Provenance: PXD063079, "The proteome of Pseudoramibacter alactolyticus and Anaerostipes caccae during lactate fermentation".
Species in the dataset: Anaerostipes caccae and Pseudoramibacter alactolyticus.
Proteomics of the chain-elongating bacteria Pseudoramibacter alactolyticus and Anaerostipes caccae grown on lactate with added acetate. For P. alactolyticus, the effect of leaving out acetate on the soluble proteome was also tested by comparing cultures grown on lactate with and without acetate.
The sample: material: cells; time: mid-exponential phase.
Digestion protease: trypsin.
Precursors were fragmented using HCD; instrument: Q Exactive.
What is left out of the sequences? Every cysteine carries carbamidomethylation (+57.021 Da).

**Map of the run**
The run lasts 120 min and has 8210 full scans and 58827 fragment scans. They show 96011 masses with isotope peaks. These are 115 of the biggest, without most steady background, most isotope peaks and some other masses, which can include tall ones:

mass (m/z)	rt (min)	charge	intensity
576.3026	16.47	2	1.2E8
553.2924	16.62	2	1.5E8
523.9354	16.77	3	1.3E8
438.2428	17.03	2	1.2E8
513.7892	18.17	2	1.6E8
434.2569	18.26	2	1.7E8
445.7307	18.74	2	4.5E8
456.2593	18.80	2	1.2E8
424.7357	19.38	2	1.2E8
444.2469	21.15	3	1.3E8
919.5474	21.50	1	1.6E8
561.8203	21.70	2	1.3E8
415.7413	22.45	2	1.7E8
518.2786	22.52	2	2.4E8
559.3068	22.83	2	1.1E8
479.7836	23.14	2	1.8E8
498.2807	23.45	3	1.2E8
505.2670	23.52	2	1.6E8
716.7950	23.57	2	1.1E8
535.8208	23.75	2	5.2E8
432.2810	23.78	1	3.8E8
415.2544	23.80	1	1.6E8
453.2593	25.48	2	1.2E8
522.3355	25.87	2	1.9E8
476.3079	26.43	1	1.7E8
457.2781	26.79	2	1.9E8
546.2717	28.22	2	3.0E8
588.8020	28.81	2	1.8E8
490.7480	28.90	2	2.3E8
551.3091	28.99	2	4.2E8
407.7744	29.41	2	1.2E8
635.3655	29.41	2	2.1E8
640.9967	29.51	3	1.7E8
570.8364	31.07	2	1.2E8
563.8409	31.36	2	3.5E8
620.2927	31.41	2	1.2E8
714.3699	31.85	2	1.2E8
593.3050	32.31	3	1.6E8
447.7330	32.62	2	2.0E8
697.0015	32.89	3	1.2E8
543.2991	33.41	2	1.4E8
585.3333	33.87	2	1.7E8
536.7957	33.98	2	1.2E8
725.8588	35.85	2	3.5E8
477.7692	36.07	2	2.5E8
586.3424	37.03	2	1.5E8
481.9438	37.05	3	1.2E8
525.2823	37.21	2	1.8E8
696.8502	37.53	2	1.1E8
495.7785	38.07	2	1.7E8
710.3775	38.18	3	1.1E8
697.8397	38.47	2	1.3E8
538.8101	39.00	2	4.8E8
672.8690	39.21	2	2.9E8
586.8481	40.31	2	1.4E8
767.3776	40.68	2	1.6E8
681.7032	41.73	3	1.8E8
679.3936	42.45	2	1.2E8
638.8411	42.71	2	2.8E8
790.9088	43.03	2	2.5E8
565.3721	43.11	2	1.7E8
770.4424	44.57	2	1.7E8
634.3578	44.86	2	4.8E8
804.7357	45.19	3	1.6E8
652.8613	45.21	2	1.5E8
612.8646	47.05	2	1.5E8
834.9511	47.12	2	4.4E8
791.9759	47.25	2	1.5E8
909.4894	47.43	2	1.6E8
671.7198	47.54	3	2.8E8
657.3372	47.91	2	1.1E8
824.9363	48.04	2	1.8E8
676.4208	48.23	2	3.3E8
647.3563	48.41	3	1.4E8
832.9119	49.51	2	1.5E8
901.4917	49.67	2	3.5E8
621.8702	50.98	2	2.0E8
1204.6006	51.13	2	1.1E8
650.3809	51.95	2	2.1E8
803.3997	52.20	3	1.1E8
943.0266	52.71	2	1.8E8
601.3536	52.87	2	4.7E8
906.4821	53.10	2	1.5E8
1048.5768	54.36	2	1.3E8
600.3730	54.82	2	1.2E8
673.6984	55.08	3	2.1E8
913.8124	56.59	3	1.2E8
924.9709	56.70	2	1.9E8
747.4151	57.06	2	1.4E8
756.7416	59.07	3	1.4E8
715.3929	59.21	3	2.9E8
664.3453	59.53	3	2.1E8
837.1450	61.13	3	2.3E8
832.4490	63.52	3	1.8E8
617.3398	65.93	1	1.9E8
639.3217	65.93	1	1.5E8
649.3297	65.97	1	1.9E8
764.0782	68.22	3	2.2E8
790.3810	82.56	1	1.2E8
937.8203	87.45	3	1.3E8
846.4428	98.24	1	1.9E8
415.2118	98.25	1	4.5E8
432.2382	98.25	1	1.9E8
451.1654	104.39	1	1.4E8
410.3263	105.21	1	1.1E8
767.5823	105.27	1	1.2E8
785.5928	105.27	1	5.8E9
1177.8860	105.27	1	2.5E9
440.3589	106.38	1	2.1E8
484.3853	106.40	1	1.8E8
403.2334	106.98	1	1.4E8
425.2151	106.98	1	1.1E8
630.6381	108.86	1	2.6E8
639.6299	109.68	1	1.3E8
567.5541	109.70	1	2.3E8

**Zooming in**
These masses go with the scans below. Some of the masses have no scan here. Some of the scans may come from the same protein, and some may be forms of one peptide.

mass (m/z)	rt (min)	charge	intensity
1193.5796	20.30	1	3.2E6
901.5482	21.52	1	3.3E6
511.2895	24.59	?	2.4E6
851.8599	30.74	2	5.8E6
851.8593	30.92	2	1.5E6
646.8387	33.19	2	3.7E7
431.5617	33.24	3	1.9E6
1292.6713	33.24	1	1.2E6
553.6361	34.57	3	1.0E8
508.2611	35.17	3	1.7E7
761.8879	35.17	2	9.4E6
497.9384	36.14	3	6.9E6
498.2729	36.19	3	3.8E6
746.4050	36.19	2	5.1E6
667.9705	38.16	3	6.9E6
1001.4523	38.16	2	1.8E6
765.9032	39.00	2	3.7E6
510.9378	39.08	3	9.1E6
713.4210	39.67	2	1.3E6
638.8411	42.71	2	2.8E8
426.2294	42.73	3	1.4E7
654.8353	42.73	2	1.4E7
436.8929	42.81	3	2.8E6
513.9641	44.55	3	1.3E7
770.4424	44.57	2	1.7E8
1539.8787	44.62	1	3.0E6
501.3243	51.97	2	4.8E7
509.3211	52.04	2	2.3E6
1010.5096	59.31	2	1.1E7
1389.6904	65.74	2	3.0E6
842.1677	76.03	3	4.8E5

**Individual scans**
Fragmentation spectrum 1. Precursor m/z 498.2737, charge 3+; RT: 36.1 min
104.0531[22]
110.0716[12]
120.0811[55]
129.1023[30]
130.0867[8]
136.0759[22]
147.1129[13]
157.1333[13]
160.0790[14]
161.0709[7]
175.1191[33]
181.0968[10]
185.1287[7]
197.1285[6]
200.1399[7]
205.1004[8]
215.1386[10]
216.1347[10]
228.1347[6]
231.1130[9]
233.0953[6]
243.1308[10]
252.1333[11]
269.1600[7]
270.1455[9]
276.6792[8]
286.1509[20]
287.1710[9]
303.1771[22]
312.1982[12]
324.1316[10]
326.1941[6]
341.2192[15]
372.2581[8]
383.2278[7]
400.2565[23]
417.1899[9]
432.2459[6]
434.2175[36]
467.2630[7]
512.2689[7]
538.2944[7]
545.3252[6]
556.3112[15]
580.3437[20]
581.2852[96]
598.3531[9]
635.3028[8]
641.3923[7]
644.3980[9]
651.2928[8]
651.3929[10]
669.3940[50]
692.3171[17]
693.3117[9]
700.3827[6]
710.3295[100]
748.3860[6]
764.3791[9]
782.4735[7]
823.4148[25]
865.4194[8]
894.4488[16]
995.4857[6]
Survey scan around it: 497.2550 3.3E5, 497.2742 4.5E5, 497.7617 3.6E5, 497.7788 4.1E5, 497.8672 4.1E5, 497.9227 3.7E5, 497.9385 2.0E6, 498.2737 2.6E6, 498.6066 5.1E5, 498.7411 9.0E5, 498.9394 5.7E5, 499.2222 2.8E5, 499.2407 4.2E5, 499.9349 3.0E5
Matches:
1) SKAIPTAIEFMQR isolated at M+1 - 98%
Source protein: Glycolate oxidase, subunit GlcD (ANACAC_01353, B0MCR1, Anaerostipes caccae)
Interpreted peaks:
175.12: y1
303.18: y2
434.22: y3
581.29: y4
710.33: y5
823.41: y6
894.45: y7
995.49: y8
216.13: b2
287.17: b3
400.26: b4
598.35: b6
669.39: b7
782.47: b8
286.15: y2-NH3
417.19: y3-NH3
692.32: y5-H2O
693.31: y5-NH3
269.16: b3-H2O
270.15: b3-NH3
383.23: b4-NH3
580.34: b6-H2O
326.19: b7-H2O 2+
372.26: a4
157.13: AI-CO internal
185.13: AI internal
200.14: KA internal
512.27: PTAIE internal
104.05: immonium M
120.08: immonium F

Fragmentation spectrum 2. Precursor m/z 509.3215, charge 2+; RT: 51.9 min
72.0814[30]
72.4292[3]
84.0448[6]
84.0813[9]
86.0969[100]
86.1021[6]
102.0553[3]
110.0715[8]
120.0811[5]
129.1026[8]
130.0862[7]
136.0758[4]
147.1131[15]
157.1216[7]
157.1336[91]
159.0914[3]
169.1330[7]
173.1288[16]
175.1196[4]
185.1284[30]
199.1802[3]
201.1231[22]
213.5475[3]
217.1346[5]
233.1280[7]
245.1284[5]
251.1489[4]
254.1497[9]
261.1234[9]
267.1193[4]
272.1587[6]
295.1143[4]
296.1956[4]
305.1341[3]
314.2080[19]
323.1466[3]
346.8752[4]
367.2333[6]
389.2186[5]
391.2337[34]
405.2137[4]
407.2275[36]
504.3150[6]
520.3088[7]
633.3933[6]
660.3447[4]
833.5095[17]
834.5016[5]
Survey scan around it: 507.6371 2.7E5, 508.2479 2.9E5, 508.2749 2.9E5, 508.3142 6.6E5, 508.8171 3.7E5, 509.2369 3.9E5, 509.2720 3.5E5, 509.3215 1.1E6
Matches:
1) AISLLIP(ox)FK - 75%
2) other - 25%
Source protein: Glycolate oxidase, subunit GlcD (ANACAC_01353, B0MCR1, Anaerostipes caccae), if the peptide is right
Interpreted peaks:
147.11: y1
407.23: y3
520.31: y4
633.39: y5
833.51: y7
185.13: b2
272.16: b3
129.10: y1-H2O
130.09: y1-NH3
389.22: y3-H2O
254.15: b3-H2O
367.23: b4-H2O
157.13: a2
173.13: IS-CO internal
201.12: IS internal
233.13: P(ox)F-CO internal
261.12: P(ox)F internal
296.20: ISL-H2O internal
314.21: ISL internal
84.08: immonium K-NH3
86.10: immonium L/I
120.08: immonium F

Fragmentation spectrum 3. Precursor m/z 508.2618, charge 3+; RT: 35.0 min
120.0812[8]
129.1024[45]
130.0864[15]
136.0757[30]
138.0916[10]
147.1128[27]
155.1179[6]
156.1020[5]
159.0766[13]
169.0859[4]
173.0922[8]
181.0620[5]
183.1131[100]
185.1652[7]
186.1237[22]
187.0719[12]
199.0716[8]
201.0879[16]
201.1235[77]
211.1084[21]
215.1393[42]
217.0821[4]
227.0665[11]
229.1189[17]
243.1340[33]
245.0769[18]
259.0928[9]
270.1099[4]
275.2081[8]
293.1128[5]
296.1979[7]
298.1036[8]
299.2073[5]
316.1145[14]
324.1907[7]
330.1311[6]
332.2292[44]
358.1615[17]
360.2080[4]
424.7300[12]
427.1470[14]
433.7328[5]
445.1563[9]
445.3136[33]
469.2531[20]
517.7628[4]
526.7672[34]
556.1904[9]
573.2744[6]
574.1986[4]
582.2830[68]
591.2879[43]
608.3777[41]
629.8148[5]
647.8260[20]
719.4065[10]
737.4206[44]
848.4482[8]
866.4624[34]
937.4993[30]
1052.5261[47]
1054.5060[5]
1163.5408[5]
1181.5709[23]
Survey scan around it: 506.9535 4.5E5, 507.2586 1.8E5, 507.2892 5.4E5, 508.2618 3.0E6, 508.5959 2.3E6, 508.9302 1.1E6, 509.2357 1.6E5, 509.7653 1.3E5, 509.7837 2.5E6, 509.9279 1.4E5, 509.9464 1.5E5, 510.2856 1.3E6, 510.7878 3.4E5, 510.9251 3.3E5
Matches:
1) EVIEDAEEYLGKK - 99%
Source protein: Glycolate oxidase, subunit GlcD (ANACAC_01353, B0MCR1, Anaerostipes caccae)
Interpreted peaks:
147.11: y1
275.21: y2
332.23: y3
445.31: y4
608.38: y5
737.42: y6
866.46: y7
433.73: y7 2+
937.50: y8
469.25: y8 2+
1052.53: y9
526.77: y9 2+
1181.57: y10
591.29: y10 2+
647.83: y11 2+
229.12: b2
129.10: y1-H2O
130.09: y1-NH3
719.41: y6-H2O
360.21: y6-H2O 2+
848.45: y7-H2O
424.73: y7-H2O 2+
517.76: y9-H2O 2+
582.28: y10-H2O 2+
211.11: b2-H2O
324.19: b3-H2O
201.12: a2
159.08: DA-CO internal
173.09: AE-CO internal
186.12: GK internal
187.07: DA internal
201.09: AE internal
215.14: IE-CO internal
217.08: ED-CO internal
227.07: ED-H2O internal
243.13: IE internal
245.08: ED internal
259.09: EE internal
293.11: EY internal
298.10: EDA-H2O internal
299.21: LGK internal
316.11: EDA internal
330.13: AEE internal
358.16: IED internal
445.16: EDAE internal
136.08: immonium Y

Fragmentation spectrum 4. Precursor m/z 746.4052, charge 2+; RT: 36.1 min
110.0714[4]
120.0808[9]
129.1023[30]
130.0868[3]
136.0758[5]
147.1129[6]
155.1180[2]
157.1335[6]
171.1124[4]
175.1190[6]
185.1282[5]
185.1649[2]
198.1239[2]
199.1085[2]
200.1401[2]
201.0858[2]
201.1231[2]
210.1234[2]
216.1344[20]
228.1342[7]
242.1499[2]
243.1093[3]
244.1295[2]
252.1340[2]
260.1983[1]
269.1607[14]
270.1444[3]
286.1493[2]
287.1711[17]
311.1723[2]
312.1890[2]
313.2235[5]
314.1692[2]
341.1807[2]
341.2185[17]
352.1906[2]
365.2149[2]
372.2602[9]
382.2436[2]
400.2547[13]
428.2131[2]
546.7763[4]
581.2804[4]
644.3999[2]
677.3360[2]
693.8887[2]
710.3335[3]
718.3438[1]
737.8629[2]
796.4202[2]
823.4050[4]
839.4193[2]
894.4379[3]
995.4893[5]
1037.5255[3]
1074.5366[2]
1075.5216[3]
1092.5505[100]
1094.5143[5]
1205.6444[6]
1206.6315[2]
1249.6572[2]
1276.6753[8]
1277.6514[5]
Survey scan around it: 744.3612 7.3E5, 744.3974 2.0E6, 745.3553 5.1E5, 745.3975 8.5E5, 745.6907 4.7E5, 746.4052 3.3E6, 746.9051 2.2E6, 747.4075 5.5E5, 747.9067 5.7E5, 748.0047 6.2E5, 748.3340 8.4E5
Matches:
1) SKAIPTAIEFMQR - 99%
Source protein: Glycolate oxidase, subunit GlcD (ANACAC_01353, B0MCR1, Anaerostipes caccae)
Interpreted peaks:
175.12: y1
581.28: y4
710.33: y5
823.41: y6
894.44: y7
995.49: y8
1092.55: y9
546.78: y9 2+
1205.64: y10
1276.68: y11
216.13: b2
287.17: b3
400.25: b4
286.15: y2-NH3
1074.54: y9-H2O
1075.52: y9-NH3
693.89: y12-H2O 2+
198.12: b2-H2O
199.11: b2-NH3
269.16: b3-H2O
270.14: b3-NH3
382.24: b4-H2O
372.26: a4
157.13: AI-CO internal
185.13: AI internal
200.14: KA internal
312.19: IPT internal
313.22: KAI internal
314.17: AIE internal
120.08: immonium F

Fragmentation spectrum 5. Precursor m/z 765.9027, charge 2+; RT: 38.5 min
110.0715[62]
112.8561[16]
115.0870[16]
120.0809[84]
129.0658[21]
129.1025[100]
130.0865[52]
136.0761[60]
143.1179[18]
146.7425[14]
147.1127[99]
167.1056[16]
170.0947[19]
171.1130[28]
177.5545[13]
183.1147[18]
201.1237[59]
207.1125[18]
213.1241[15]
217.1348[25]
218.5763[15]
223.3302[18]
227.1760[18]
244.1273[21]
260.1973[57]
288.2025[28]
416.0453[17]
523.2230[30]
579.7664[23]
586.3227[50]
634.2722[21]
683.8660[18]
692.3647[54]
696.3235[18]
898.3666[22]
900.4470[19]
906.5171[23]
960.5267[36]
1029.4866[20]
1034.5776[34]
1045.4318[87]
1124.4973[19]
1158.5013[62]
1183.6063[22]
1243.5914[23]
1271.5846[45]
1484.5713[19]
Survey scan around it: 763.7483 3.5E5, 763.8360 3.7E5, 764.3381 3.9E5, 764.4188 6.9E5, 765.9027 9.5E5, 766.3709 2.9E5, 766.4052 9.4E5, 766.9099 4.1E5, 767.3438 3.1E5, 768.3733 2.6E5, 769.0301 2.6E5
Matches:
1) FPDHQADAYLLLK - 99%
Source protein: Glycolate oxidase, subunit GlcD (ANACAC_01353, B0MCR1, Anaerostipes caccae)
Interpreted peaks:
147.11: y1
260.20: y2
906.52: y8
1034.58: y9
586.32: y10 2+
692.36: y12 2+
696.32: b6
1045.43: b9
523.22: b9 2+
1158.50: b10
579.77: b10 2+
1271.58: b11
129.10: y1-H2O
130.09: y1-NH3
683.87: y12-NH3 2+
217.13: a2
227.18: LL internal
110.07: immonium H
120.08: immonium F
136.08: immonium Y

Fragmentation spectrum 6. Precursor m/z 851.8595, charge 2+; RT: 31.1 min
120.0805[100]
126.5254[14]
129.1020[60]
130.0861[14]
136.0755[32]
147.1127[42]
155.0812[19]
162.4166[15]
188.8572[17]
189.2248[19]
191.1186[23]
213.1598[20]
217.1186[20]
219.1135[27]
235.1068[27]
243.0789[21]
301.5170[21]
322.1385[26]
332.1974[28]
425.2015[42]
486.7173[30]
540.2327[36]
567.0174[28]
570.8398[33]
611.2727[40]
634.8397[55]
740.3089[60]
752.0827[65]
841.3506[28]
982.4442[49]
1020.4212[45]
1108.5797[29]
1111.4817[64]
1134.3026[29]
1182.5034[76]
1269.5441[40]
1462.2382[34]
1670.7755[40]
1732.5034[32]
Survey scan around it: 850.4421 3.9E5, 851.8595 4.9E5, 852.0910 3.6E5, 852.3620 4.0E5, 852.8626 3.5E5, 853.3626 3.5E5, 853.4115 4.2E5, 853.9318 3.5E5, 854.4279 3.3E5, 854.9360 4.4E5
Matches:
1) FDGNSAEEIEADYDK - 99%
Source protein: Glycolate oxidase, subunit GlcD (ANACAC_01353, B0MCR1, Anaerostipes caccae)
Interpreted peaks:
147.11: y1
425.20: y3
540.23: y4
611.27: y5
740.31: y6
982.44: y8
1111.48: y9
1182.50: y10
1269.54: y11
129.10: y1-H2O
130.09: y1-NH3
235.11: a2
120.08: immonium F
136.08: immonium Y

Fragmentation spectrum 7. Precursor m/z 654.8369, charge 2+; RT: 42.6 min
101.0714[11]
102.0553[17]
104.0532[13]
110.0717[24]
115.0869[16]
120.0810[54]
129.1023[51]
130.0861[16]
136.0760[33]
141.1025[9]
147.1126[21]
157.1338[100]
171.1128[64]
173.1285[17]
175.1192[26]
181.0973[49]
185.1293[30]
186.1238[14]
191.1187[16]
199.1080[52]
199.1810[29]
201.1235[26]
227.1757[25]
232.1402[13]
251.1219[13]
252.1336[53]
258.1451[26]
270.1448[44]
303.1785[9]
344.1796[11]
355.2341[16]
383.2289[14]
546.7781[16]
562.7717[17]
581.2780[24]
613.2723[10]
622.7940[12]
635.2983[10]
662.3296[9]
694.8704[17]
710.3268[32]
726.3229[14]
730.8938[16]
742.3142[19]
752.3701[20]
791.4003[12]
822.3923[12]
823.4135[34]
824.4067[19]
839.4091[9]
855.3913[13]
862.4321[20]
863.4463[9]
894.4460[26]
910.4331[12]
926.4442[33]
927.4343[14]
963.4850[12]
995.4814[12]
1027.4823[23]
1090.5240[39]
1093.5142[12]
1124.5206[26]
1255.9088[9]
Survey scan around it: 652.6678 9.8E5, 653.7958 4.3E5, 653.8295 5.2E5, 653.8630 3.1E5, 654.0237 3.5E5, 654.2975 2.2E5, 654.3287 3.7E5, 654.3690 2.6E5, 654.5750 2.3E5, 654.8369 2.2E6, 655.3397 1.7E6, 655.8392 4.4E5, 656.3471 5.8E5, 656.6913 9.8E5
Matches:
1) AIPTAIEFM(diox)QR - 85%
2) other - 15%
Source protein: Glycolate oxidase, subunit GlcD (ANACAC_01353, B0MCR1, Anaerostipes caccae)
Interpreted peaks:
175.12: y1
303.18: y2
613.27: y4
742.31: y5
855.39: y6
926.44: y7
1027.48: y8
1124.52: y9
562.77: y9 2+
185.13: b2
383.23: b4
157.13: a2
355.23: a4
252.13: PTA-H2O internal
270.14: PTA internal
101.07: immonium Q
102.06: immonium E
104.05: immonium M
120.08: immonium F

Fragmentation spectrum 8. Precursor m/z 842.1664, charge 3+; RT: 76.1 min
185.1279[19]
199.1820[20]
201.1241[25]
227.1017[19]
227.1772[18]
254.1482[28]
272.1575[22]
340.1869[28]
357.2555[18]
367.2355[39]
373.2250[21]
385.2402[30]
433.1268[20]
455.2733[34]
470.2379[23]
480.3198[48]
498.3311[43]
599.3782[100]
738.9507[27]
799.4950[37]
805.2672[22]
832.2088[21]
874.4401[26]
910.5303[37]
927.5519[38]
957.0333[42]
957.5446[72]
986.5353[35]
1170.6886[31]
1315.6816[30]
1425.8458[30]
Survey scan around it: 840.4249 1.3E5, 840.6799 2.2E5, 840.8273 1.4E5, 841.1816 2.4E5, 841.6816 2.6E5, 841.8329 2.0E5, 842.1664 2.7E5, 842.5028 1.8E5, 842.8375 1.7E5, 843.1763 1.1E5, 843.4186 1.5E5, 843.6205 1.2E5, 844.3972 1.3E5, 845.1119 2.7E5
Matches:
1) AISLLIPFKN(deam)LNSAIQTVPEIIK isolated at M+1 - 45%
2) AISLLIPFKNLN(deam)SAIQTVPEIIK isolated at M+1 - 45%
Source protein: Glycolate oxidase, subunit GlcD (ANACAC_01353, B0MCR1, Anaerostipes caccae)
Interpreted peaks for the first candidate:
599.38: y5
799.50: y7
927.55: y8
1425.85: y13
957.03: y17 2+
185.13: b2
272.16: b3
385.24: b4
498.33: b5
910.53: y8-NH3
455.27: y8-H2O 2+
254.15: b3-H2O
367.24: b4-H2O
480.32: b5-H2O
199.18: LL-CO internal
201.12: IS internal
227.10: PE internal
227.18: LL internal
340.19: PEI internal
373.23: PFK internal

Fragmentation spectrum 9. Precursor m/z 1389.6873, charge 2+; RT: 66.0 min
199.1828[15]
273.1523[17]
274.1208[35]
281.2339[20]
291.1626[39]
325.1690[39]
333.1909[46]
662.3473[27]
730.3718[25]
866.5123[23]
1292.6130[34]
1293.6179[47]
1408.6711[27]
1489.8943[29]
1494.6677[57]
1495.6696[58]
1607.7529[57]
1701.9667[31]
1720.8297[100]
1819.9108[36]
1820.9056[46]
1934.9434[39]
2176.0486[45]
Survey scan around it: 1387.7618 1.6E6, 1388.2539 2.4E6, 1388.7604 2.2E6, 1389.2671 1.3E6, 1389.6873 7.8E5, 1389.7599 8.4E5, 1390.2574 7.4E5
Matches:
1) LCLSQGALDVLISDTEERDESIWK isolated at M+1 - 80%
2) LCLSQ(deam)GALDVLISDTEERDESIWK - 10%
The extra dalton could be deamidation or an isotope peak.
Source protein: Glycolate oxidase, subunit GlcD (ANACAC_01353, B0MCR1, Anaerostipes caccae)
Interpreted peaks for the first candidate:
333.19: y2
662.35: y5
1292.61: y10
1494.67: y12
1607.75: y13
1720.83: y14
1819.91: y15
1934.94: y16
2176.05: y19
274.12: b2
1293.62: y10 isotope
1495.67: y12 isotope
1820.91: y15 isotope

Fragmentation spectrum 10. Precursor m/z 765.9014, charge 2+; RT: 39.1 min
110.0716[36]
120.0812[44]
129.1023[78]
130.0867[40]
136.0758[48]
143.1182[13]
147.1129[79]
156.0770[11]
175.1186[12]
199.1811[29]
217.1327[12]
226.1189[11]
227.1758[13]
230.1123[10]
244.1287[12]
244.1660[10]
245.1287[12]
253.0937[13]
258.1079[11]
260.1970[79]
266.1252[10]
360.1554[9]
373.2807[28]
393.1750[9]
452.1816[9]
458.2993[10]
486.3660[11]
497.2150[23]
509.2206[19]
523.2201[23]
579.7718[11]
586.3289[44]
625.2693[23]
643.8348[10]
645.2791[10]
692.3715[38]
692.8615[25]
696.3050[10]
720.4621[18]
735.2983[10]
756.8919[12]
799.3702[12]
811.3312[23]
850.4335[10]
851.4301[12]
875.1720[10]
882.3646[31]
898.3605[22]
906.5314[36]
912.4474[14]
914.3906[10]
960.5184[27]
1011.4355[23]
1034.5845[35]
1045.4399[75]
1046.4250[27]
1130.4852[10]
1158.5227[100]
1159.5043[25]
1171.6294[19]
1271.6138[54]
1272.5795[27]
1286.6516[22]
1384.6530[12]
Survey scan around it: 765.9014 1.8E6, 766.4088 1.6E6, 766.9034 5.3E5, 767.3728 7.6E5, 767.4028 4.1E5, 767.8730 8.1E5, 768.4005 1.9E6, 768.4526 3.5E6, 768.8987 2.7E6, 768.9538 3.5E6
Same precursor as scan 5. Shared peaks include that scan's b10, b10 2+, y1, y2, y8, y9, y10 2+ and y12 2+.
Matches:
1) FPDHQADAYLLLK - 99%
Source protein: Glycolate oxidase, subunit GlcD (ANACAC_01353, B0MCR1, Anaerostipes caccae)
Interpreted peaks:
147.11: y1
260.20: y2
373.28: y3
486.37: y4
720.46: y6
906.53: y8
1034.58: y9
1171.63: y10
586.33: y10 2+
1286.65: y11
643.83: y11 2+
692.37: y12 2+
245.13: b2
360.16: b3
497.22: b4
625.27: b5
696.31: b6
811.33: b7
882.36: b8
1045.44: b9
523.22: b9 2+
1158.52: b10
579.77: b10 2+
1271.61: b11
692.86: b12 2+
129.10: y1-H2O
130.09: y1-NH3
217.13: a2
756.89: precursor-H2O 2+
199.18: LL-CO internal
227.18: LL internal
253.09: DH internal
258.11: ADA internal
266.13: HQ internal
110.07: immonium H
120.08: immonium F
136.08: immonium Y

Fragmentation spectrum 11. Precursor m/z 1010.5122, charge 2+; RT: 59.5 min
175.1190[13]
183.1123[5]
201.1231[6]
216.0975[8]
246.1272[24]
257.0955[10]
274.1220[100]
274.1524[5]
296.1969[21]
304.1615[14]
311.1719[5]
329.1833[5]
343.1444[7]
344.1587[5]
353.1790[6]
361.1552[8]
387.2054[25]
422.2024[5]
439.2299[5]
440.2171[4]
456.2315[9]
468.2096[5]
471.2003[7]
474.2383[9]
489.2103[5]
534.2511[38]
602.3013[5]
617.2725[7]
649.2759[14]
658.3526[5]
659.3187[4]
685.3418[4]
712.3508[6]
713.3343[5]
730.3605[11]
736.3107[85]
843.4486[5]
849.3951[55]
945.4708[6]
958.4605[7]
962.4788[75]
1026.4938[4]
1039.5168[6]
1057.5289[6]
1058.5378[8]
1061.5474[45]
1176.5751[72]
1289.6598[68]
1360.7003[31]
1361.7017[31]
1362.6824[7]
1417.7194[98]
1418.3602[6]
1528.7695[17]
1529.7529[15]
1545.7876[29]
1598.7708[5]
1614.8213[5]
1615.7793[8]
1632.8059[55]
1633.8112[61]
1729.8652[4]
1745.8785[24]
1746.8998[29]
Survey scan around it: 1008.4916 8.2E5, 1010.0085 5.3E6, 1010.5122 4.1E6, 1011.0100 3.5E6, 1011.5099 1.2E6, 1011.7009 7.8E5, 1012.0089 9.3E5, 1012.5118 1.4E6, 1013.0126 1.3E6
Matches:
1) LCLSQGALDVLISDTEER isolated at M+1 - 99%
Source protein: Glycolate oxidase, subunit GlcD (ANACAC_01353, B0MCR1, Anaerostipes caccae)
Interpreted peaks:
175.12: y1
304.16: y2
534.25: y4
649.28: y5
736.31: y6
849.40: y7
962.48: y8
1061.55: y9
1176.58: y10
1289.66: y11
1360.70: y12
1417.72: y13
1545.79: y14
1632.81: y15
1745.88: y16
274.12: b2
387.21: b3
474.24: b4
602.30: b5
659.32: b6
730.36: b7
958.46: b9
1057.53: b10
1615.78: y15-NH3
456.23: b4-H2O
712.35: b7-H2O
713.33: b7-NH3
1039.52: b10-H2O
246.13: a2
183.11: LS-H2O internal
201.12: LS internal
216.10: SQ internal
311.17: LSQ-H2O internal
329.18: LSQ internal
343.14: CLS-H2O internal
344.16: SQGA internal
361.16: CLS internal
489.21: CLSQ internal
1058.54: b10 isotope
1361.70: y12 isotope
1633.81: y15 isotope

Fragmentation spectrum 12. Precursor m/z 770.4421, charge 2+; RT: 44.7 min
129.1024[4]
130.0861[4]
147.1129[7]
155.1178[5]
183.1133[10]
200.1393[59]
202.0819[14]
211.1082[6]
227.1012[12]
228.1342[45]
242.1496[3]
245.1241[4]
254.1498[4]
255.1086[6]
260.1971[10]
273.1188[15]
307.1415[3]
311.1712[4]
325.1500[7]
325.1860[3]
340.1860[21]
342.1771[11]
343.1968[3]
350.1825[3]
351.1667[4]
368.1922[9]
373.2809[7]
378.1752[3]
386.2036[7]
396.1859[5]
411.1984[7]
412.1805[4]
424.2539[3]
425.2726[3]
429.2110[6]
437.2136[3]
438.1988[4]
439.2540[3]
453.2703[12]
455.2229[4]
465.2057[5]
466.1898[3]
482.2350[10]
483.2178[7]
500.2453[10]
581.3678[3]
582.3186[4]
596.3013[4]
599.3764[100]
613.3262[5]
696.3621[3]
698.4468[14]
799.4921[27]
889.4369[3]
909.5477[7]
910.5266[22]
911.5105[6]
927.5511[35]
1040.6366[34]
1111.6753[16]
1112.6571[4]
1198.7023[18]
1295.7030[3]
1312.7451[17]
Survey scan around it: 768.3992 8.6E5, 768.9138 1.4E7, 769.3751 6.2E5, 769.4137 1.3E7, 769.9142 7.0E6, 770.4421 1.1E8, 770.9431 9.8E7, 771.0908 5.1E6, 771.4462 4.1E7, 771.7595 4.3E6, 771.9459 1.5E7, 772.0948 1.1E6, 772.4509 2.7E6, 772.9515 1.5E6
Matches:
1) NLNSAIQTVPEIIK - 99%
Source protein: Glycolate oxidase, subunit GlcD (ANACAC_01353, B0MCR1, Anaerostipes caccae)
Interpreted peaks:
147.11: y1
260.20: y2
373.28: y3
599.38: y5
698.45: y6
799.49: y7
927.55: y8
1040.64: y9
1111.68: y10
1198.70: y11
1312.75: y12
228.13: b2
342.18: b3
429.21: b4
500.25: b5
613.33: b6
129.10: y1-H2O
130.09: y1-NH3
581.37: y5-H2O
909.55: y8-H2O
910.53: y8-NH3
211.11: b2-NH3
325.15: b3-NH3
411.20: b4-H2O
412.18: b4-NH3
482.24: b5-H2O
483.22: b5-NH3
596.30: b6-NH3
200.14: a2
202.08: NS internal
227.10: PE internal
242.15: IQ internal
255.11: NSA-H2O internal
273.12: NSA internal
325.19: IQT-H2O internal
340.19: PEI internal
343.20: IQT internal
386.20: LNSA internal
439.25: VPEI internal
453.27: PEII internal

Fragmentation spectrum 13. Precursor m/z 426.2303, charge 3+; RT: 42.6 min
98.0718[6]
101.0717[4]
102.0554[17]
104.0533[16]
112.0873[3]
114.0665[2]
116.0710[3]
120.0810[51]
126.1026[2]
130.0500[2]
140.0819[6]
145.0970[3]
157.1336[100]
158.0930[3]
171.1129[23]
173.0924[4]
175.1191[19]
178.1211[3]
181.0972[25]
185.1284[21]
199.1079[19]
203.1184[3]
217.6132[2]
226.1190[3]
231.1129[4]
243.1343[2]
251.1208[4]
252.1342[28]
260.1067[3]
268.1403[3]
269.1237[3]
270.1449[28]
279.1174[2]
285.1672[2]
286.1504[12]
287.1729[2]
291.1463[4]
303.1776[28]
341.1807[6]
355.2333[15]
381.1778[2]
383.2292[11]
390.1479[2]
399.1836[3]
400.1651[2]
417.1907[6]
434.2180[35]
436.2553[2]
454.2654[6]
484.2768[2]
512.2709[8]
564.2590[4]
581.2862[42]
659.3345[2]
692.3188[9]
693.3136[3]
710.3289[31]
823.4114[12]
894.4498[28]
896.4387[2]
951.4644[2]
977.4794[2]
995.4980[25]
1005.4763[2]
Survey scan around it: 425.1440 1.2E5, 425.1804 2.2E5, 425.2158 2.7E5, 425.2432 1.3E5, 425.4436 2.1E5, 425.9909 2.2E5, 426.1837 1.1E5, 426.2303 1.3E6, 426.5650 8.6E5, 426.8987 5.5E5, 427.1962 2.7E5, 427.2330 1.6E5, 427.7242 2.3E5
Compared with scan 7, the neutral mass is about 31.99 Da lighter. Shared peaks include scan 7's b2, b4, y1 and y2. Moved by the same mass: that scan's y4 to 581.29, y5 to 710.33, y6 to 823.41, y7 to 894.45, y8 to 995.50.
Matches:
1) AIPTAIEFMQR - 99%
Source protein: Glycolate oxidase, subunit GlcD (ANACAC_01353, B0MCR1, Anaerostipes caccae)
Interpreted peaks:
175.12: y1
303.18: y2
434.22: y3
217.61: y3 2+
581.29: y4
291.15: y4 2+
710.33: y5
823.41: y6
894.45: y7
995.50: y8
185.13: b2
383.23: b4
454.27: b5
158.09: y1-NH3
285.17: y2-H2O
286.15: y2-NH3
417.19: y3-NH3
564.26: y4-NH3
692.32: y5-H2O
977.48: y8-H2O
436.26: b5-H2O
157.13: a2
355.23: a4
145.10: TA-CO internal
171.11: PT-CO internal
173.09: TA internal
181.10: PT-H2O internal
199.11: PT internal
243.13: IE internal
251.12: FM-CO internal
252.13: PTA-H2O internal
260.11: MQ internal
270.14: PTA internal
279.12: FM internal
512.27: PTAIE internal
101.07: immonium Q
102.06: immonium E
104.05: immonium M
112.09: immonium R-NH3
120.08: immonium F

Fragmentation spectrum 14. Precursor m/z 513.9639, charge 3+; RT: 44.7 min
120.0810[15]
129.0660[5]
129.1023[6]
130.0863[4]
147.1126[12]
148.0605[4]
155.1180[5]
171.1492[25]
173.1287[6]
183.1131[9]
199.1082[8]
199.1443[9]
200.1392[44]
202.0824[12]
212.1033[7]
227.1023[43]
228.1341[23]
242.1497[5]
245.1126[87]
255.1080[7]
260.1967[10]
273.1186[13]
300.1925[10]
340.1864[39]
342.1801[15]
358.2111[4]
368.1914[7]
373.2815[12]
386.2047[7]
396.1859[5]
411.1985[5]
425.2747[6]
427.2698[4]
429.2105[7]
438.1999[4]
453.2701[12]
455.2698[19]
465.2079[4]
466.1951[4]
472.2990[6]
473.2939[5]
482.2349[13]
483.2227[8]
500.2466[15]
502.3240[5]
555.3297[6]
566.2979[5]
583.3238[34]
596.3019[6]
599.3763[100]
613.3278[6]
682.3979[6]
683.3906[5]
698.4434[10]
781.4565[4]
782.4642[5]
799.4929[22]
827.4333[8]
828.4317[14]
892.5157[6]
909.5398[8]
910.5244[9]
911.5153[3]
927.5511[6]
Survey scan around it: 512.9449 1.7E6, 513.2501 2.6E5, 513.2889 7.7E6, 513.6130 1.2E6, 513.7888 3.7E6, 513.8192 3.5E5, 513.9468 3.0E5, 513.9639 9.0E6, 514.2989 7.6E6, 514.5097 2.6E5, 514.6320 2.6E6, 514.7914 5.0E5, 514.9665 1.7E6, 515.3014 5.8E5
The same neutral mass as scan 12, at another charge and at about the same time. Shared peaks include that scan's b6, y1, y2, y3, y5, y6, y7 and y8.
Matches:
1) NLNSAIQTVPEIIK - 99%
Source protein: Glycolate oxidase, subunit GlcD (ANACAC_01353, B0MCR1, Anaerostipes caccae)
Interpreted peaks:
147.11: y1
260.20: y2
373.28: y3
502.32: y4
599.38: y5
300.19: y5 2+
698.44: y6
799.49: y7
927.55: y8
228.13: b2
342.18: b3
429.21: b4
500.25: b5
613.33: b6
129.10: y1-H2O
130.09: y1-NH3
782.46: y7-NH3
909.54: y8-H2O
910.52: y8-NH3
455.27: y8-H2O 2+
411.20: b4-H2O
482.23: b5-H2O
483.22: b5-NH3
596.30: b6-NH3
200.14: a2
199.11: PE-CO internal
202.08: NS internal
227.10: PE internal
242.15: IQ internal
255.11: NSA-H2O internal
273.12: NSA internal
340.19: PEI internal
386.20: LNSA internal
453.27: PEII internal

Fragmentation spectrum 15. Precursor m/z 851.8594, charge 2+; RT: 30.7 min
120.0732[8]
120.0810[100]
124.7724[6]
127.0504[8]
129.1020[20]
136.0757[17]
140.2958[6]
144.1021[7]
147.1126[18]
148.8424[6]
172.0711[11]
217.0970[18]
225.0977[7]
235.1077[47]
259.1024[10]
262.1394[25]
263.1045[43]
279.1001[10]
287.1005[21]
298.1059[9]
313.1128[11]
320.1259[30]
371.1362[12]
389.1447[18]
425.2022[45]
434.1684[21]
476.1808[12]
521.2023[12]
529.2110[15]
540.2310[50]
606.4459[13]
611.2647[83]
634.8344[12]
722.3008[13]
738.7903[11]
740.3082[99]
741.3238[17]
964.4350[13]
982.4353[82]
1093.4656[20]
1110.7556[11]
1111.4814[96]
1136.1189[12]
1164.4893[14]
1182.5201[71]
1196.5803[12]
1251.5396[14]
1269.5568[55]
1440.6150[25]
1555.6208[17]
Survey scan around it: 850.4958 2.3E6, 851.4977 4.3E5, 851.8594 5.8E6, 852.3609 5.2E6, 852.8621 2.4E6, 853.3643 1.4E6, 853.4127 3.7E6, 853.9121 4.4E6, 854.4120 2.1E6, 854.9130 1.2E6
The same precursor as scan 6 and at about the same time. Recurring here: that scan's y3, y4, y5, y6, y8, y9, y10 and y11.
Matches:
1) FDGNSAEEIEADYDK - 99%
Source protein: Glycolate oxidase, subunit GlcD (ANACAC_01353, B0MCR1, Anaerostipes caccae)
Interpreted peaks:
147.11: y1
262.14: y2
425.20: y3
540.23: y4
611.26: y5
740.31: y6
982.44: y8
1111.48: y9
1182.52: y10
1269.56: y11
1440.62: y13
1555.62: y14
263.10: b2
320.13: b3
434.17: b4
521.20: b5
129.10: y1-H2O
722.30: y6-H2O
964.44: y8-H2O
1093.47: y9-H2O
1164.49: y10-H2O
1251.54: y11-H2O
235.11: a2
172.07: GN internal
259.10: GNS internal
279.10: DY internal
287.10: DGN internal
120.08: immonium F
136.08: immonium Y

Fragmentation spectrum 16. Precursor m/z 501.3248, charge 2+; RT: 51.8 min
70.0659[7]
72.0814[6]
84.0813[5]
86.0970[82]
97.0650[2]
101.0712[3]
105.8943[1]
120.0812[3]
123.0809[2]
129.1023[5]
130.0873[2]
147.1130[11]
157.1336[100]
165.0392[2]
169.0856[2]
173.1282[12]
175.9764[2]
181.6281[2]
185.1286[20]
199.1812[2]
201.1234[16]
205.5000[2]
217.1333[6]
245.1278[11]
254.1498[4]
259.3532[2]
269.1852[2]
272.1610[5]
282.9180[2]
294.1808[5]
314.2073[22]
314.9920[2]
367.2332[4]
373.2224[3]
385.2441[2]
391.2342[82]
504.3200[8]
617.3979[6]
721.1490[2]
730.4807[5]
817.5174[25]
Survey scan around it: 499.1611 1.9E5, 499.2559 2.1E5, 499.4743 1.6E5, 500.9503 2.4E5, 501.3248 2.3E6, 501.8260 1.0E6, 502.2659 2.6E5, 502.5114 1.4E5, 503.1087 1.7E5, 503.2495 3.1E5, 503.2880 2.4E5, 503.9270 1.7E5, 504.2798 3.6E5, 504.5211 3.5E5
Matches:
1) AISLLIPFK - 99%
Source protein: Glycolate oxidase, subunit GlcD (ANACAC_01353, B0MCR1, Anaerostipes caccae)
Interpreted peaks:
147.11: y1
294.18: y2
391.23: y3
504.32: y4
617.40: y5
730.48: y6
817.52: y7
185.13: b2
272.16: b3
385.24: b4
129.10: y1-H2O
130.09: y1-NH3
373.22: y3-H2O
254.15: b3-H2O
367.23: b4-H2O
157.13: a2
173.13: IS-CO internal
201.12: IS internal
217.13: PF-CO internal
245.13: PF internal
314.21: ISL internal
70.07: immonium P
84.08: immonium K-NH3
86.10: immonium L/I
120.08: immonium F

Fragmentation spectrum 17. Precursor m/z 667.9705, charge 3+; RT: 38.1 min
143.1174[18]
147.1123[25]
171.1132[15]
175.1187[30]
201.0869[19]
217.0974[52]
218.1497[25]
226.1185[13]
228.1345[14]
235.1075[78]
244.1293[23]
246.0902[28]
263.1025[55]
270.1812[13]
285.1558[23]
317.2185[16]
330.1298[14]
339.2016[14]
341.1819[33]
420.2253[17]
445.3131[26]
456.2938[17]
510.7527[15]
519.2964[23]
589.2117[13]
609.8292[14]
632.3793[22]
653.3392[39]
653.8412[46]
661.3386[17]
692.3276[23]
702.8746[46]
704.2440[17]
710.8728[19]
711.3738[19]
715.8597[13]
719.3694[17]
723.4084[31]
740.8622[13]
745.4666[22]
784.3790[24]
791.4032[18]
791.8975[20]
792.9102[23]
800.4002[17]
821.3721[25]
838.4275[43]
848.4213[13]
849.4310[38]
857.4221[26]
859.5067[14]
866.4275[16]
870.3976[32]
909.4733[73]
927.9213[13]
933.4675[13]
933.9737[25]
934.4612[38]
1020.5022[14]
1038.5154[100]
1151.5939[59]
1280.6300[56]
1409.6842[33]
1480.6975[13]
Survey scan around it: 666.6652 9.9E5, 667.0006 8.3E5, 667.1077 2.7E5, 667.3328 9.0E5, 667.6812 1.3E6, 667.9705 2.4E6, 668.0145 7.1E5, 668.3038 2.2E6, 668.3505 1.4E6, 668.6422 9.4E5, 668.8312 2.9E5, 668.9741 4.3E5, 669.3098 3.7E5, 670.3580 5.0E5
Matches:
1) FDGN(deam)SAEEIEADYDKVAK - 95%
Source protein: Glycolate oxidase, subunit GlcD (ANACAC_01353, B0MCR1, Anaerostipes caccae)
Interpreted peaks:
147.11: y1
218.15: y2
317.22: y3
445.31: y4
723.41: y6
838.43: y7
909.47: y8
1038.52: y9
1151.59: y10
1280.63: y11
1409.68: y12
1480.70: y13
740.86: y13 2+
784.38: y14 2+
870.40: y16 2+
927.92: y17 2+
263.10: b2
1020.50: y9-H2O
510.75: y9-H2O 2+
704.24: b7-H2O
235.11: a2
143.12: VA-CO internal
171.11: VA internal
201.09: AE internal
244.13: DK internal
330.13: AEE internal

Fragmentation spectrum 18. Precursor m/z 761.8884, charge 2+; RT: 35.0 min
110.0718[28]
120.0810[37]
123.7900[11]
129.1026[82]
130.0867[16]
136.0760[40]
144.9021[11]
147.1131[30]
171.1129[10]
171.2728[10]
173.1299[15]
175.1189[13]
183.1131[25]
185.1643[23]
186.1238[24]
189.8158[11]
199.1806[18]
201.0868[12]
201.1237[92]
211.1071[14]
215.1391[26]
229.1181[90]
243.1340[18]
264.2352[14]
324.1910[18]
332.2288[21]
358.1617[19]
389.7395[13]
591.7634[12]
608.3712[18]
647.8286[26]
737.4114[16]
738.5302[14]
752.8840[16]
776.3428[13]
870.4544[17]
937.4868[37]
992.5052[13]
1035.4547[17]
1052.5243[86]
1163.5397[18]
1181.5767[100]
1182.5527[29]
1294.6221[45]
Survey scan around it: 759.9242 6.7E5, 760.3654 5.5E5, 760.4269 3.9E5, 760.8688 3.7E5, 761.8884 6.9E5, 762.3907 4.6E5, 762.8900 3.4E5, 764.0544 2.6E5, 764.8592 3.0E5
Same neutral mass as scan 3, in a different charge state and at about the same time. Recurring here: scan 3's y1, y3, y5, y6, y8, y9, y10 and y11 2+.
Matches:
1) EVIEDAEEYLGKK - 99%
Source protein: Glycolate oxidase, subunit GlcD (ANACAC_01353, B0MCR1, Anaerostipes caccae)
Interpreted peaks:
147.11: y1
332.23: y3
608.37: y5
737.41: y6
937.49: y8
1052.52: y9
1181.58: y10
647.83: y11 2+
229.12: b2
129.10: y1-H2O
130.09: y1-NH3
1163.54: y10-H2O
211.11: b2-H2O
324.19: b3-H2O
201.12: a2
752.88: precursor-H2O 2+
171.11: LG internal
186.12: GK internal
201.09: AE internal
215.14: IE-CO internal
243.13: IE internal
358.16: IED internal
136.08: immonium Y

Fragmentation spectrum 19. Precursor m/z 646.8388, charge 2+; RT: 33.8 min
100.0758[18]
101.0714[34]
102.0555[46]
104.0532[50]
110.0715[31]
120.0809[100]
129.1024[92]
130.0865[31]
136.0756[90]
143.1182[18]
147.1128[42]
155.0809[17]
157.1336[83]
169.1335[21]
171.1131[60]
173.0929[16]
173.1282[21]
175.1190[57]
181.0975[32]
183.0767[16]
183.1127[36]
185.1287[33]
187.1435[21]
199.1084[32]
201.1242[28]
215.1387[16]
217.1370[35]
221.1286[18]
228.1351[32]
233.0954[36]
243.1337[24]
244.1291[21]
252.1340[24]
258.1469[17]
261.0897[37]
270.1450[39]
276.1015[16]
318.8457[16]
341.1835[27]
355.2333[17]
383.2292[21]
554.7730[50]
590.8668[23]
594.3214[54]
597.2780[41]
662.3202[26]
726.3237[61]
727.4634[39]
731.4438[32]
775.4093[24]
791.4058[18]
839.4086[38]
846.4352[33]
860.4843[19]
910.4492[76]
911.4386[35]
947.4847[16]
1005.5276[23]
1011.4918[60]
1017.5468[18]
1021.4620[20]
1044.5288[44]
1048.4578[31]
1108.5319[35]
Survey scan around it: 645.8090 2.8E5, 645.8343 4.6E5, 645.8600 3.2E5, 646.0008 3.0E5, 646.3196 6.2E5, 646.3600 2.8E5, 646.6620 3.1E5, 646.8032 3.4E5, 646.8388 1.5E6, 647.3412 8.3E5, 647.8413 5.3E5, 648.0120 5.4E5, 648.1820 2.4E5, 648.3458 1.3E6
Against scan 13, the neutral mass is about 15.99 Da heavier. Recurring here: scan 13's b2, b4 and y1. Shifted by that mass: scan 13's y4 to 597.28, y5 to 726.32, y6 to 839.41, y7 to 910.45, y8 to 1011.49.
Matches:
1) AIPTAIEFM(ox)QR - 99%
Source protein: Glycolate oxidase, subunit GlcD (ANACAC_01353, B0MCR1, Anaerostipes caccae)
Interpreted peaks:
175.12: y1
597.28: y4
726.32: y5
839.41: y6
910.45: y7
1011.49: y8
554.77: y9 2+
185.13: b2
383.23: b4
775.41: y6-CH4SO
157.13: a2
355.23: a4
252.13: PTA-H2O internal
270.15: PTA internal
101.07: immonium Q
102.06: immonium E
104.05: immonium M
120.08: immonium F

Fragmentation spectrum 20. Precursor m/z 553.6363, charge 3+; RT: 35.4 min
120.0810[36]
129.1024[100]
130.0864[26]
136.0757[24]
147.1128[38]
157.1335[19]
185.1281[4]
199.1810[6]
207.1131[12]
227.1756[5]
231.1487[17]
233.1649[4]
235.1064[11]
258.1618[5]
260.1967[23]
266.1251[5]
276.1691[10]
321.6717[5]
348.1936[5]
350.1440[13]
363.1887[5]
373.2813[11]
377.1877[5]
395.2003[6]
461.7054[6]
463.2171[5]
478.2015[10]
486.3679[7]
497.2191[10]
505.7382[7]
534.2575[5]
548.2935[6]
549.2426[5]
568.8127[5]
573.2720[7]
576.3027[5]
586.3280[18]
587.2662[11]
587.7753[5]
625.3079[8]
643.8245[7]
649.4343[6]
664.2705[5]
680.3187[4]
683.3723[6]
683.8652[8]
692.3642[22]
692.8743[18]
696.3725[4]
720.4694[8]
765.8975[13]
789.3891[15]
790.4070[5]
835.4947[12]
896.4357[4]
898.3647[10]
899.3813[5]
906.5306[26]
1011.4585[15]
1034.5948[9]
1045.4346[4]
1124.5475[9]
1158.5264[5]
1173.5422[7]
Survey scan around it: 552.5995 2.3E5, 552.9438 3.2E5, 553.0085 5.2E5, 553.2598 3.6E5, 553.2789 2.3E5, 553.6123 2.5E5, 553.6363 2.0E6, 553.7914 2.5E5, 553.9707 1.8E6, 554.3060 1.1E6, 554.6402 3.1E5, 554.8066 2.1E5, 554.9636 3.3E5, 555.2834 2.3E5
Against scan 5, this peptide measures about 128.10 Da heavier. Shared peaks include that scan's y1, y2, y8, y9, y10 2+ and y12 2+. Moved by the same mass, divided by the ion's charge: scan 5's b9 to 1173.54 (b10 here), b9 2+ to 587.27 (b10 2+ here), b10 2+ to 643.82 (b11 2+ here).
Matches:
1) KFPDHQADAYLLLK - 99%
Source protein: Glycolate oxidase, subunit GlcD (ANACAC_01353, B0MCR1, Anaerostipes caccae)
Interpreted peaks:
147.11: y1
260.20: y2
373.28: y3
486.37: y4
649.43: y5
720.47: y6
835.49: y7
906.53: y8
1034.59: y9
586.33: y10 2+
692.36: y12 2+
765.90: y13 2+
276.17: b2
625.31: b5
377.19: b6 2+
505.74: b9 2+
1173.54: b10
587.27: b10 2+
643.82: b11 2+
129.10: y1-H2O
130.09: y1-NH3
683.37: y12-H2O 2+
683.87: y12-NH3 2+
258.16: b2-H2O
461.71: b8-NH3 2+
497.22: b9-NH3 2+
199.18: LL-CO internal
207.11: AY-CO internal
227.18: LL internal
235.11: AY internal
266.13: HQ internal
348.19: AYL internal
350.14: PDH internal
463.22: DAYL internal
478.20: PDHQ internal
549.24: PDHQA internal
664.27: PDHQAD internal
120.08: immonium F
136.08: immonium Y

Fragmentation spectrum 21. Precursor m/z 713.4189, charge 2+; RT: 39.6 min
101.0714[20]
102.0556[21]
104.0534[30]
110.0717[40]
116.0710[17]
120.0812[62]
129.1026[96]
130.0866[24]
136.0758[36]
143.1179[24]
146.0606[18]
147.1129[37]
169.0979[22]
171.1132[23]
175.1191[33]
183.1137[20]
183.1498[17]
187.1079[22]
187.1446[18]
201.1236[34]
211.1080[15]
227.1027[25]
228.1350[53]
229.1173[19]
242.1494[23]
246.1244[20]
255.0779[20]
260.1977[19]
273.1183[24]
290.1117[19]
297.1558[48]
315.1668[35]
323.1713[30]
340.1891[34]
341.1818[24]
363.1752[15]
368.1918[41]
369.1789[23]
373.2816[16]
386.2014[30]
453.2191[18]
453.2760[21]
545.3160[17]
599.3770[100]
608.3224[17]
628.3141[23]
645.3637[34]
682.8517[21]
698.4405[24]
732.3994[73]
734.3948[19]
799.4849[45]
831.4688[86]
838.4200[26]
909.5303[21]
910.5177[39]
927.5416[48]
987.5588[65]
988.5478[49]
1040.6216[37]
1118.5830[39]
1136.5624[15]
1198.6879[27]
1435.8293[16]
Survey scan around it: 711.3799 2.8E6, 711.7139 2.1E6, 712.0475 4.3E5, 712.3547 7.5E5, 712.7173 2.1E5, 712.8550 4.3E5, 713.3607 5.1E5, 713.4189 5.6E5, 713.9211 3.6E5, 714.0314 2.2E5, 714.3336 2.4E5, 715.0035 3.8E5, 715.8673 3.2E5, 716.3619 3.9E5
Relative to scan 12, the neutral mass is about 114.05 Da lighter. Recurring here: that scan's y2, y3, y5, y6, y7, y8, y9 and y11. Shifted by that mass: scan 12's b3 to 228.14 (b2 here), b4 to 315.17 (b3 here), b5 to 386.20 (b4 here).
Matches:
1) LNSAIQTVPEIIK - 99%
Source protein: Glycolate oxidase, subunit GlcD (ANACAC_01353, B0MCR1, Anaerostipes caccae)
Interpreted peaks:
147.11: y1
260.20: y2
373.28: y3
599.38: y5
698.44: y6
799.48: y7
927.54: y8
1040.62: y9
1198.69: y11
228.14: b2
315.17: b3
386.20: b4
129.10: y1-H2O
130.09: y1-NH3
909.53: y8-H2O
910.52: y8-NH3
211.11: b2-NH3
297.16: b3-H2O
368.19: b4-H2O
369.18: b4-NH3
273.12: NSA internal
101.07: immonium Q
102.06: immonium E

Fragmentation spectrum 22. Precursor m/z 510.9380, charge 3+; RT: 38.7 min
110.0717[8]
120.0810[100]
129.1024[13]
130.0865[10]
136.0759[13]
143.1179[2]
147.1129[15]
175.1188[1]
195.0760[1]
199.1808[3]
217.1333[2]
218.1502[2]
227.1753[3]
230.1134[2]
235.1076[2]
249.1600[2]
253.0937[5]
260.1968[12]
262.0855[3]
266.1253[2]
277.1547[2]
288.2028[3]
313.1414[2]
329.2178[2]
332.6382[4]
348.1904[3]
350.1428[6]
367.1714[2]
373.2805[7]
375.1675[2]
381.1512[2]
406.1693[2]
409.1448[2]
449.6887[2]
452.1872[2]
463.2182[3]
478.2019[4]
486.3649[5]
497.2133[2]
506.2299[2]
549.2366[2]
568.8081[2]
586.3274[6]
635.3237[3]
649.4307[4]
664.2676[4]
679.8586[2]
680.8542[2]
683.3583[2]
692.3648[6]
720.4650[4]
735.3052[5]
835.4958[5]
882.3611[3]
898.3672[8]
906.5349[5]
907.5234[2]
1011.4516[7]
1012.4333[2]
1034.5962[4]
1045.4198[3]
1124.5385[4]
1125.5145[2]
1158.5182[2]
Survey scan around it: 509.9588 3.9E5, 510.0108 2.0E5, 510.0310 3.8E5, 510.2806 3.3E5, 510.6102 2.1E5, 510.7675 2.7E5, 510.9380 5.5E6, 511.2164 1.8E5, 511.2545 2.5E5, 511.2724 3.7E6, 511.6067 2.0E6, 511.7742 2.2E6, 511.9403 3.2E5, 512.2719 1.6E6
Same neutral mass as scan 5, in a different charge state and at about the same time. The peaks in common include scan 5's b9, b10, y1, y2, y8, y9, y10 2+ and y12 2+.
Matches:
1) FPDHQADAYLLLK - 99%
Source protein: Glycolate oxidase, subunit GlcD (ANACAC_01353, B0MCR1, Anaerostipes caccae)
Interpreted peaks:
147.11: y1
260.20: y2
373.28: y3
486.36: y4
649.43: y5
720.47: y6
835.50: y7
906.53: y8
1034.60: y9
586.33: y10 2+
692.36: y12 2+
497.21: b4
313.14: b5 2+
406.17: b7 2+
882.36: b8
1045.42: b9
1158.52: b10
129.10: y1-H2O
130.09: y1-NH3
635.32: y11-NH3 2+
683.36: y12-H2O 2+
217.13: a2
199.18: LL-CO internal
227.18: LL internal
235.11: AY internal
249.16: YL-CO internal
253.09: DH internal
266.13: HQ internal
277.15: YL internal
348.19: AYL internal
350.14: PDH internal
381.15: DHQ internal
452.19: DHQA internal
463.22: DAYL internal
478.20: PDHQ internal
664.27: PDHQAD internal
110.07: immonium H
120.08: immonium F
136.08: immonium Y

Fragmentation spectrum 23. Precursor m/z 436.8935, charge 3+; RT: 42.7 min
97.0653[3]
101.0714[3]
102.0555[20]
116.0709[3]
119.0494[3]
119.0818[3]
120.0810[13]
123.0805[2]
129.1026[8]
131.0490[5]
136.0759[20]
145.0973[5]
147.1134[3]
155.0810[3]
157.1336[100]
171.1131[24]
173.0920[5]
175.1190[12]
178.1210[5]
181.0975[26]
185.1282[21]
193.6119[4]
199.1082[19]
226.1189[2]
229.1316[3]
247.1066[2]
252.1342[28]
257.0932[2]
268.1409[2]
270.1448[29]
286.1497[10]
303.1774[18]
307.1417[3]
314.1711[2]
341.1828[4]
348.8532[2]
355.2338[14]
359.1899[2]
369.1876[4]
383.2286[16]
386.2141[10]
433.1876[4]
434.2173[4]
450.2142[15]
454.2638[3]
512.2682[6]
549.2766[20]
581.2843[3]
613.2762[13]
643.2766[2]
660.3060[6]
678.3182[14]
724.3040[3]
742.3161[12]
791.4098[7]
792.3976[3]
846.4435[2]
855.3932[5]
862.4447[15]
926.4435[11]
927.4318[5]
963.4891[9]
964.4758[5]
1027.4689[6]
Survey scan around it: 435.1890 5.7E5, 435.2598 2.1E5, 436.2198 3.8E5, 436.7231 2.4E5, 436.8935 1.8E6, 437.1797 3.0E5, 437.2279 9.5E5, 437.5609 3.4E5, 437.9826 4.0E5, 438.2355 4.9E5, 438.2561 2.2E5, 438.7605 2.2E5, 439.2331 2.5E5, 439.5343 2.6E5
The same neutral mass as scan 7, at another charge and at about the same time. The peaks in common include that scan's b2, b4, y1, y2, y4, y5 and y7.
Matches:
1) AIPTAIEFM(diox)QR - 70%
2) other - 30%
Source protein: Glycolate oxidase, subunit GlcD (ANACAC_01353, B0MCR1, Anaerostipes caccae), if the peptide is right
Interpreted peaks:
175.12: y1
303.18: y2
613.28: y4
307.14: y4 2+
742.32: y5
926.44: y7
185.13: b2
383.23: b4
454.26: b5
286.15: y2-NH3
724.30: y5-H2O
157.13: a2
355.23: a4
252.13: PTA-H2O internal
270.14: PTA internal
314.17: AIE internal
512.27: PTAIE internal
101.07: immonium Q
102.06: immonium E
120.08: immonium F

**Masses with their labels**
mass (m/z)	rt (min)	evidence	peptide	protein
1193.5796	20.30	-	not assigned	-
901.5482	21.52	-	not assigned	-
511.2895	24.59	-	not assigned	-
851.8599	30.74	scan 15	FDGNSAEEIEADYDK	Glycolate oxidase, subunit GlcD (B0MCR1)
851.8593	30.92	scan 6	FDGNSAEEIEADYDK	Glycolate oxidase, subunit GlcD (B0MCR1)
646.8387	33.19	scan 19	AIPTAIEFM(ox)QR	Glycolate oxidase, subunit GlcD (B0MCR1)
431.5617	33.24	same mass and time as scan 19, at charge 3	AIPTAIEFM(ox)QR	Glycolate oxidase, subunit GlcD (B0MCR1)
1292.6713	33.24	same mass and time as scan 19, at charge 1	AIPTAIEFM(ox)QR	Glycolate oxidase, subunit GlcD (B0MCR1)
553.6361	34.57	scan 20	KFPDHQADAYLLLK	Glycolate oxidase, subunit GlcD (B0MCR1)
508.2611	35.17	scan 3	EVIEDAEEYLGKK	Glycolate oxidase, subunit GlcD (B0MCR1)
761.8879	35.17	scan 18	EVIEDAEEYLGKK	Glycolate oxidase, subunit GlcD (B0MCR1)
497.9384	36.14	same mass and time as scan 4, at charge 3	SKAIPTAIEFMQR	Glycolate oxidase, subunit GlcD (B0MCR1)
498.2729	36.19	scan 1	SKAIPTAIEFMQR isolated at M+1	Glycolate oxidase, subunit GlcD (B0MCR1)
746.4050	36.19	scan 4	SKAIPTAIEFMQR	Glycolate oxidase, subunit GlcD (B0MCR1)
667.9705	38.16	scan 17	FDGN(deam)SAEEIEADYDKVAK	Glycolate oxidase, subunit GlcD (B0MCR1)
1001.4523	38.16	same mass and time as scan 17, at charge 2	FDGN(deam)SAEEIEADYDKVAK	Glycolate oxidase, subunit GlcD (B0MCR1)
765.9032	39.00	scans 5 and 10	FPDHQADAYLLLK	Glycolate oxidase, subunit GlcD (B0MCR1)
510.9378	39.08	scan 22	FPDHQADAYLLLK	Glycolate oxidase, subunit GlcD (B0MCR1)
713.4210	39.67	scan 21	LNSAIQTVPEIIK	Glycolate oxidase, subunit GlcD (B0MCR1)
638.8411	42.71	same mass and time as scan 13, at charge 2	AIPTAIEFMQR	Glycolate oxidase, subunit GlcD (B0MCR1)
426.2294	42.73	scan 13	AIPTAIEFMQR	Glycolate oxidase, subunit GlcD (B0MCR1)
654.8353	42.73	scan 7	AIPTAIEFM(diox)QR	Glycolate oxidase, subunit GlcD (B0MCR1)
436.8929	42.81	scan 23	AIPTAIEFM(diox)QR (uncertain)	Glycolate oxidase, subunit GlcD (B0MCR1), if the peptide is right
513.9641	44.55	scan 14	NLNSAIQTVPEIIK	Glycolate oxidase, subunit GlcD (B0MCR1)
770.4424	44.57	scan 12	NLNSAIQTVPEIIK	Glycolate oxidase, subunit GlcD (B0MCR1)
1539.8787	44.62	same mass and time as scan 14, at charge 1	NLNSAIQTVPEIIK	Glycolate oxidase, subunit GlcD (B0MCR1)
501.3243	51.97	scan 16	AISLLIPFK	Glycolate oxidase, subunit GlcD (B0MCR1)
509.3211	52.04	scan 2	AISLLIP(ox)FK (uncertain)	Glycolate oxidase, subunit GlcD (B0MCR1), if the peptide is right
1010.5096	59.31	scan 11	LCLSQGALDVLISDTEER isolated at M+1	Glycolate oxidase, subunit GlcD (B0MCR1)
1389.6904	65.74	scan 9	LCLSQGALDVLISDTEERDESIWK isolated at M+1 (uncertain)	Glycolate oxidase, subunit GlcD (B0MCR1)
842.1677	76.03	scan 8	AISLLIPFKN(deam)LNSAIQTVPEIIK isolated at M+1 (uncertain)	Glycolate oxidase, subunit GlcD (B0MCR1)

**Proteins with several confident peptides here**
- Scans 1, 3, 4, 5, 6, 7, 8, 9, 10, 11, 12, 13, 14, 15, 16, 17, 18, 19, 20, 21 and 22: 13 peptides of Glycolate oxidase, subunit GlcD (ANACAC_01353, B0MCR1, Anaerostipes caccae). These scans cover residues 224-327 of its 467 residues. Scans 2 and 23 may belong here too.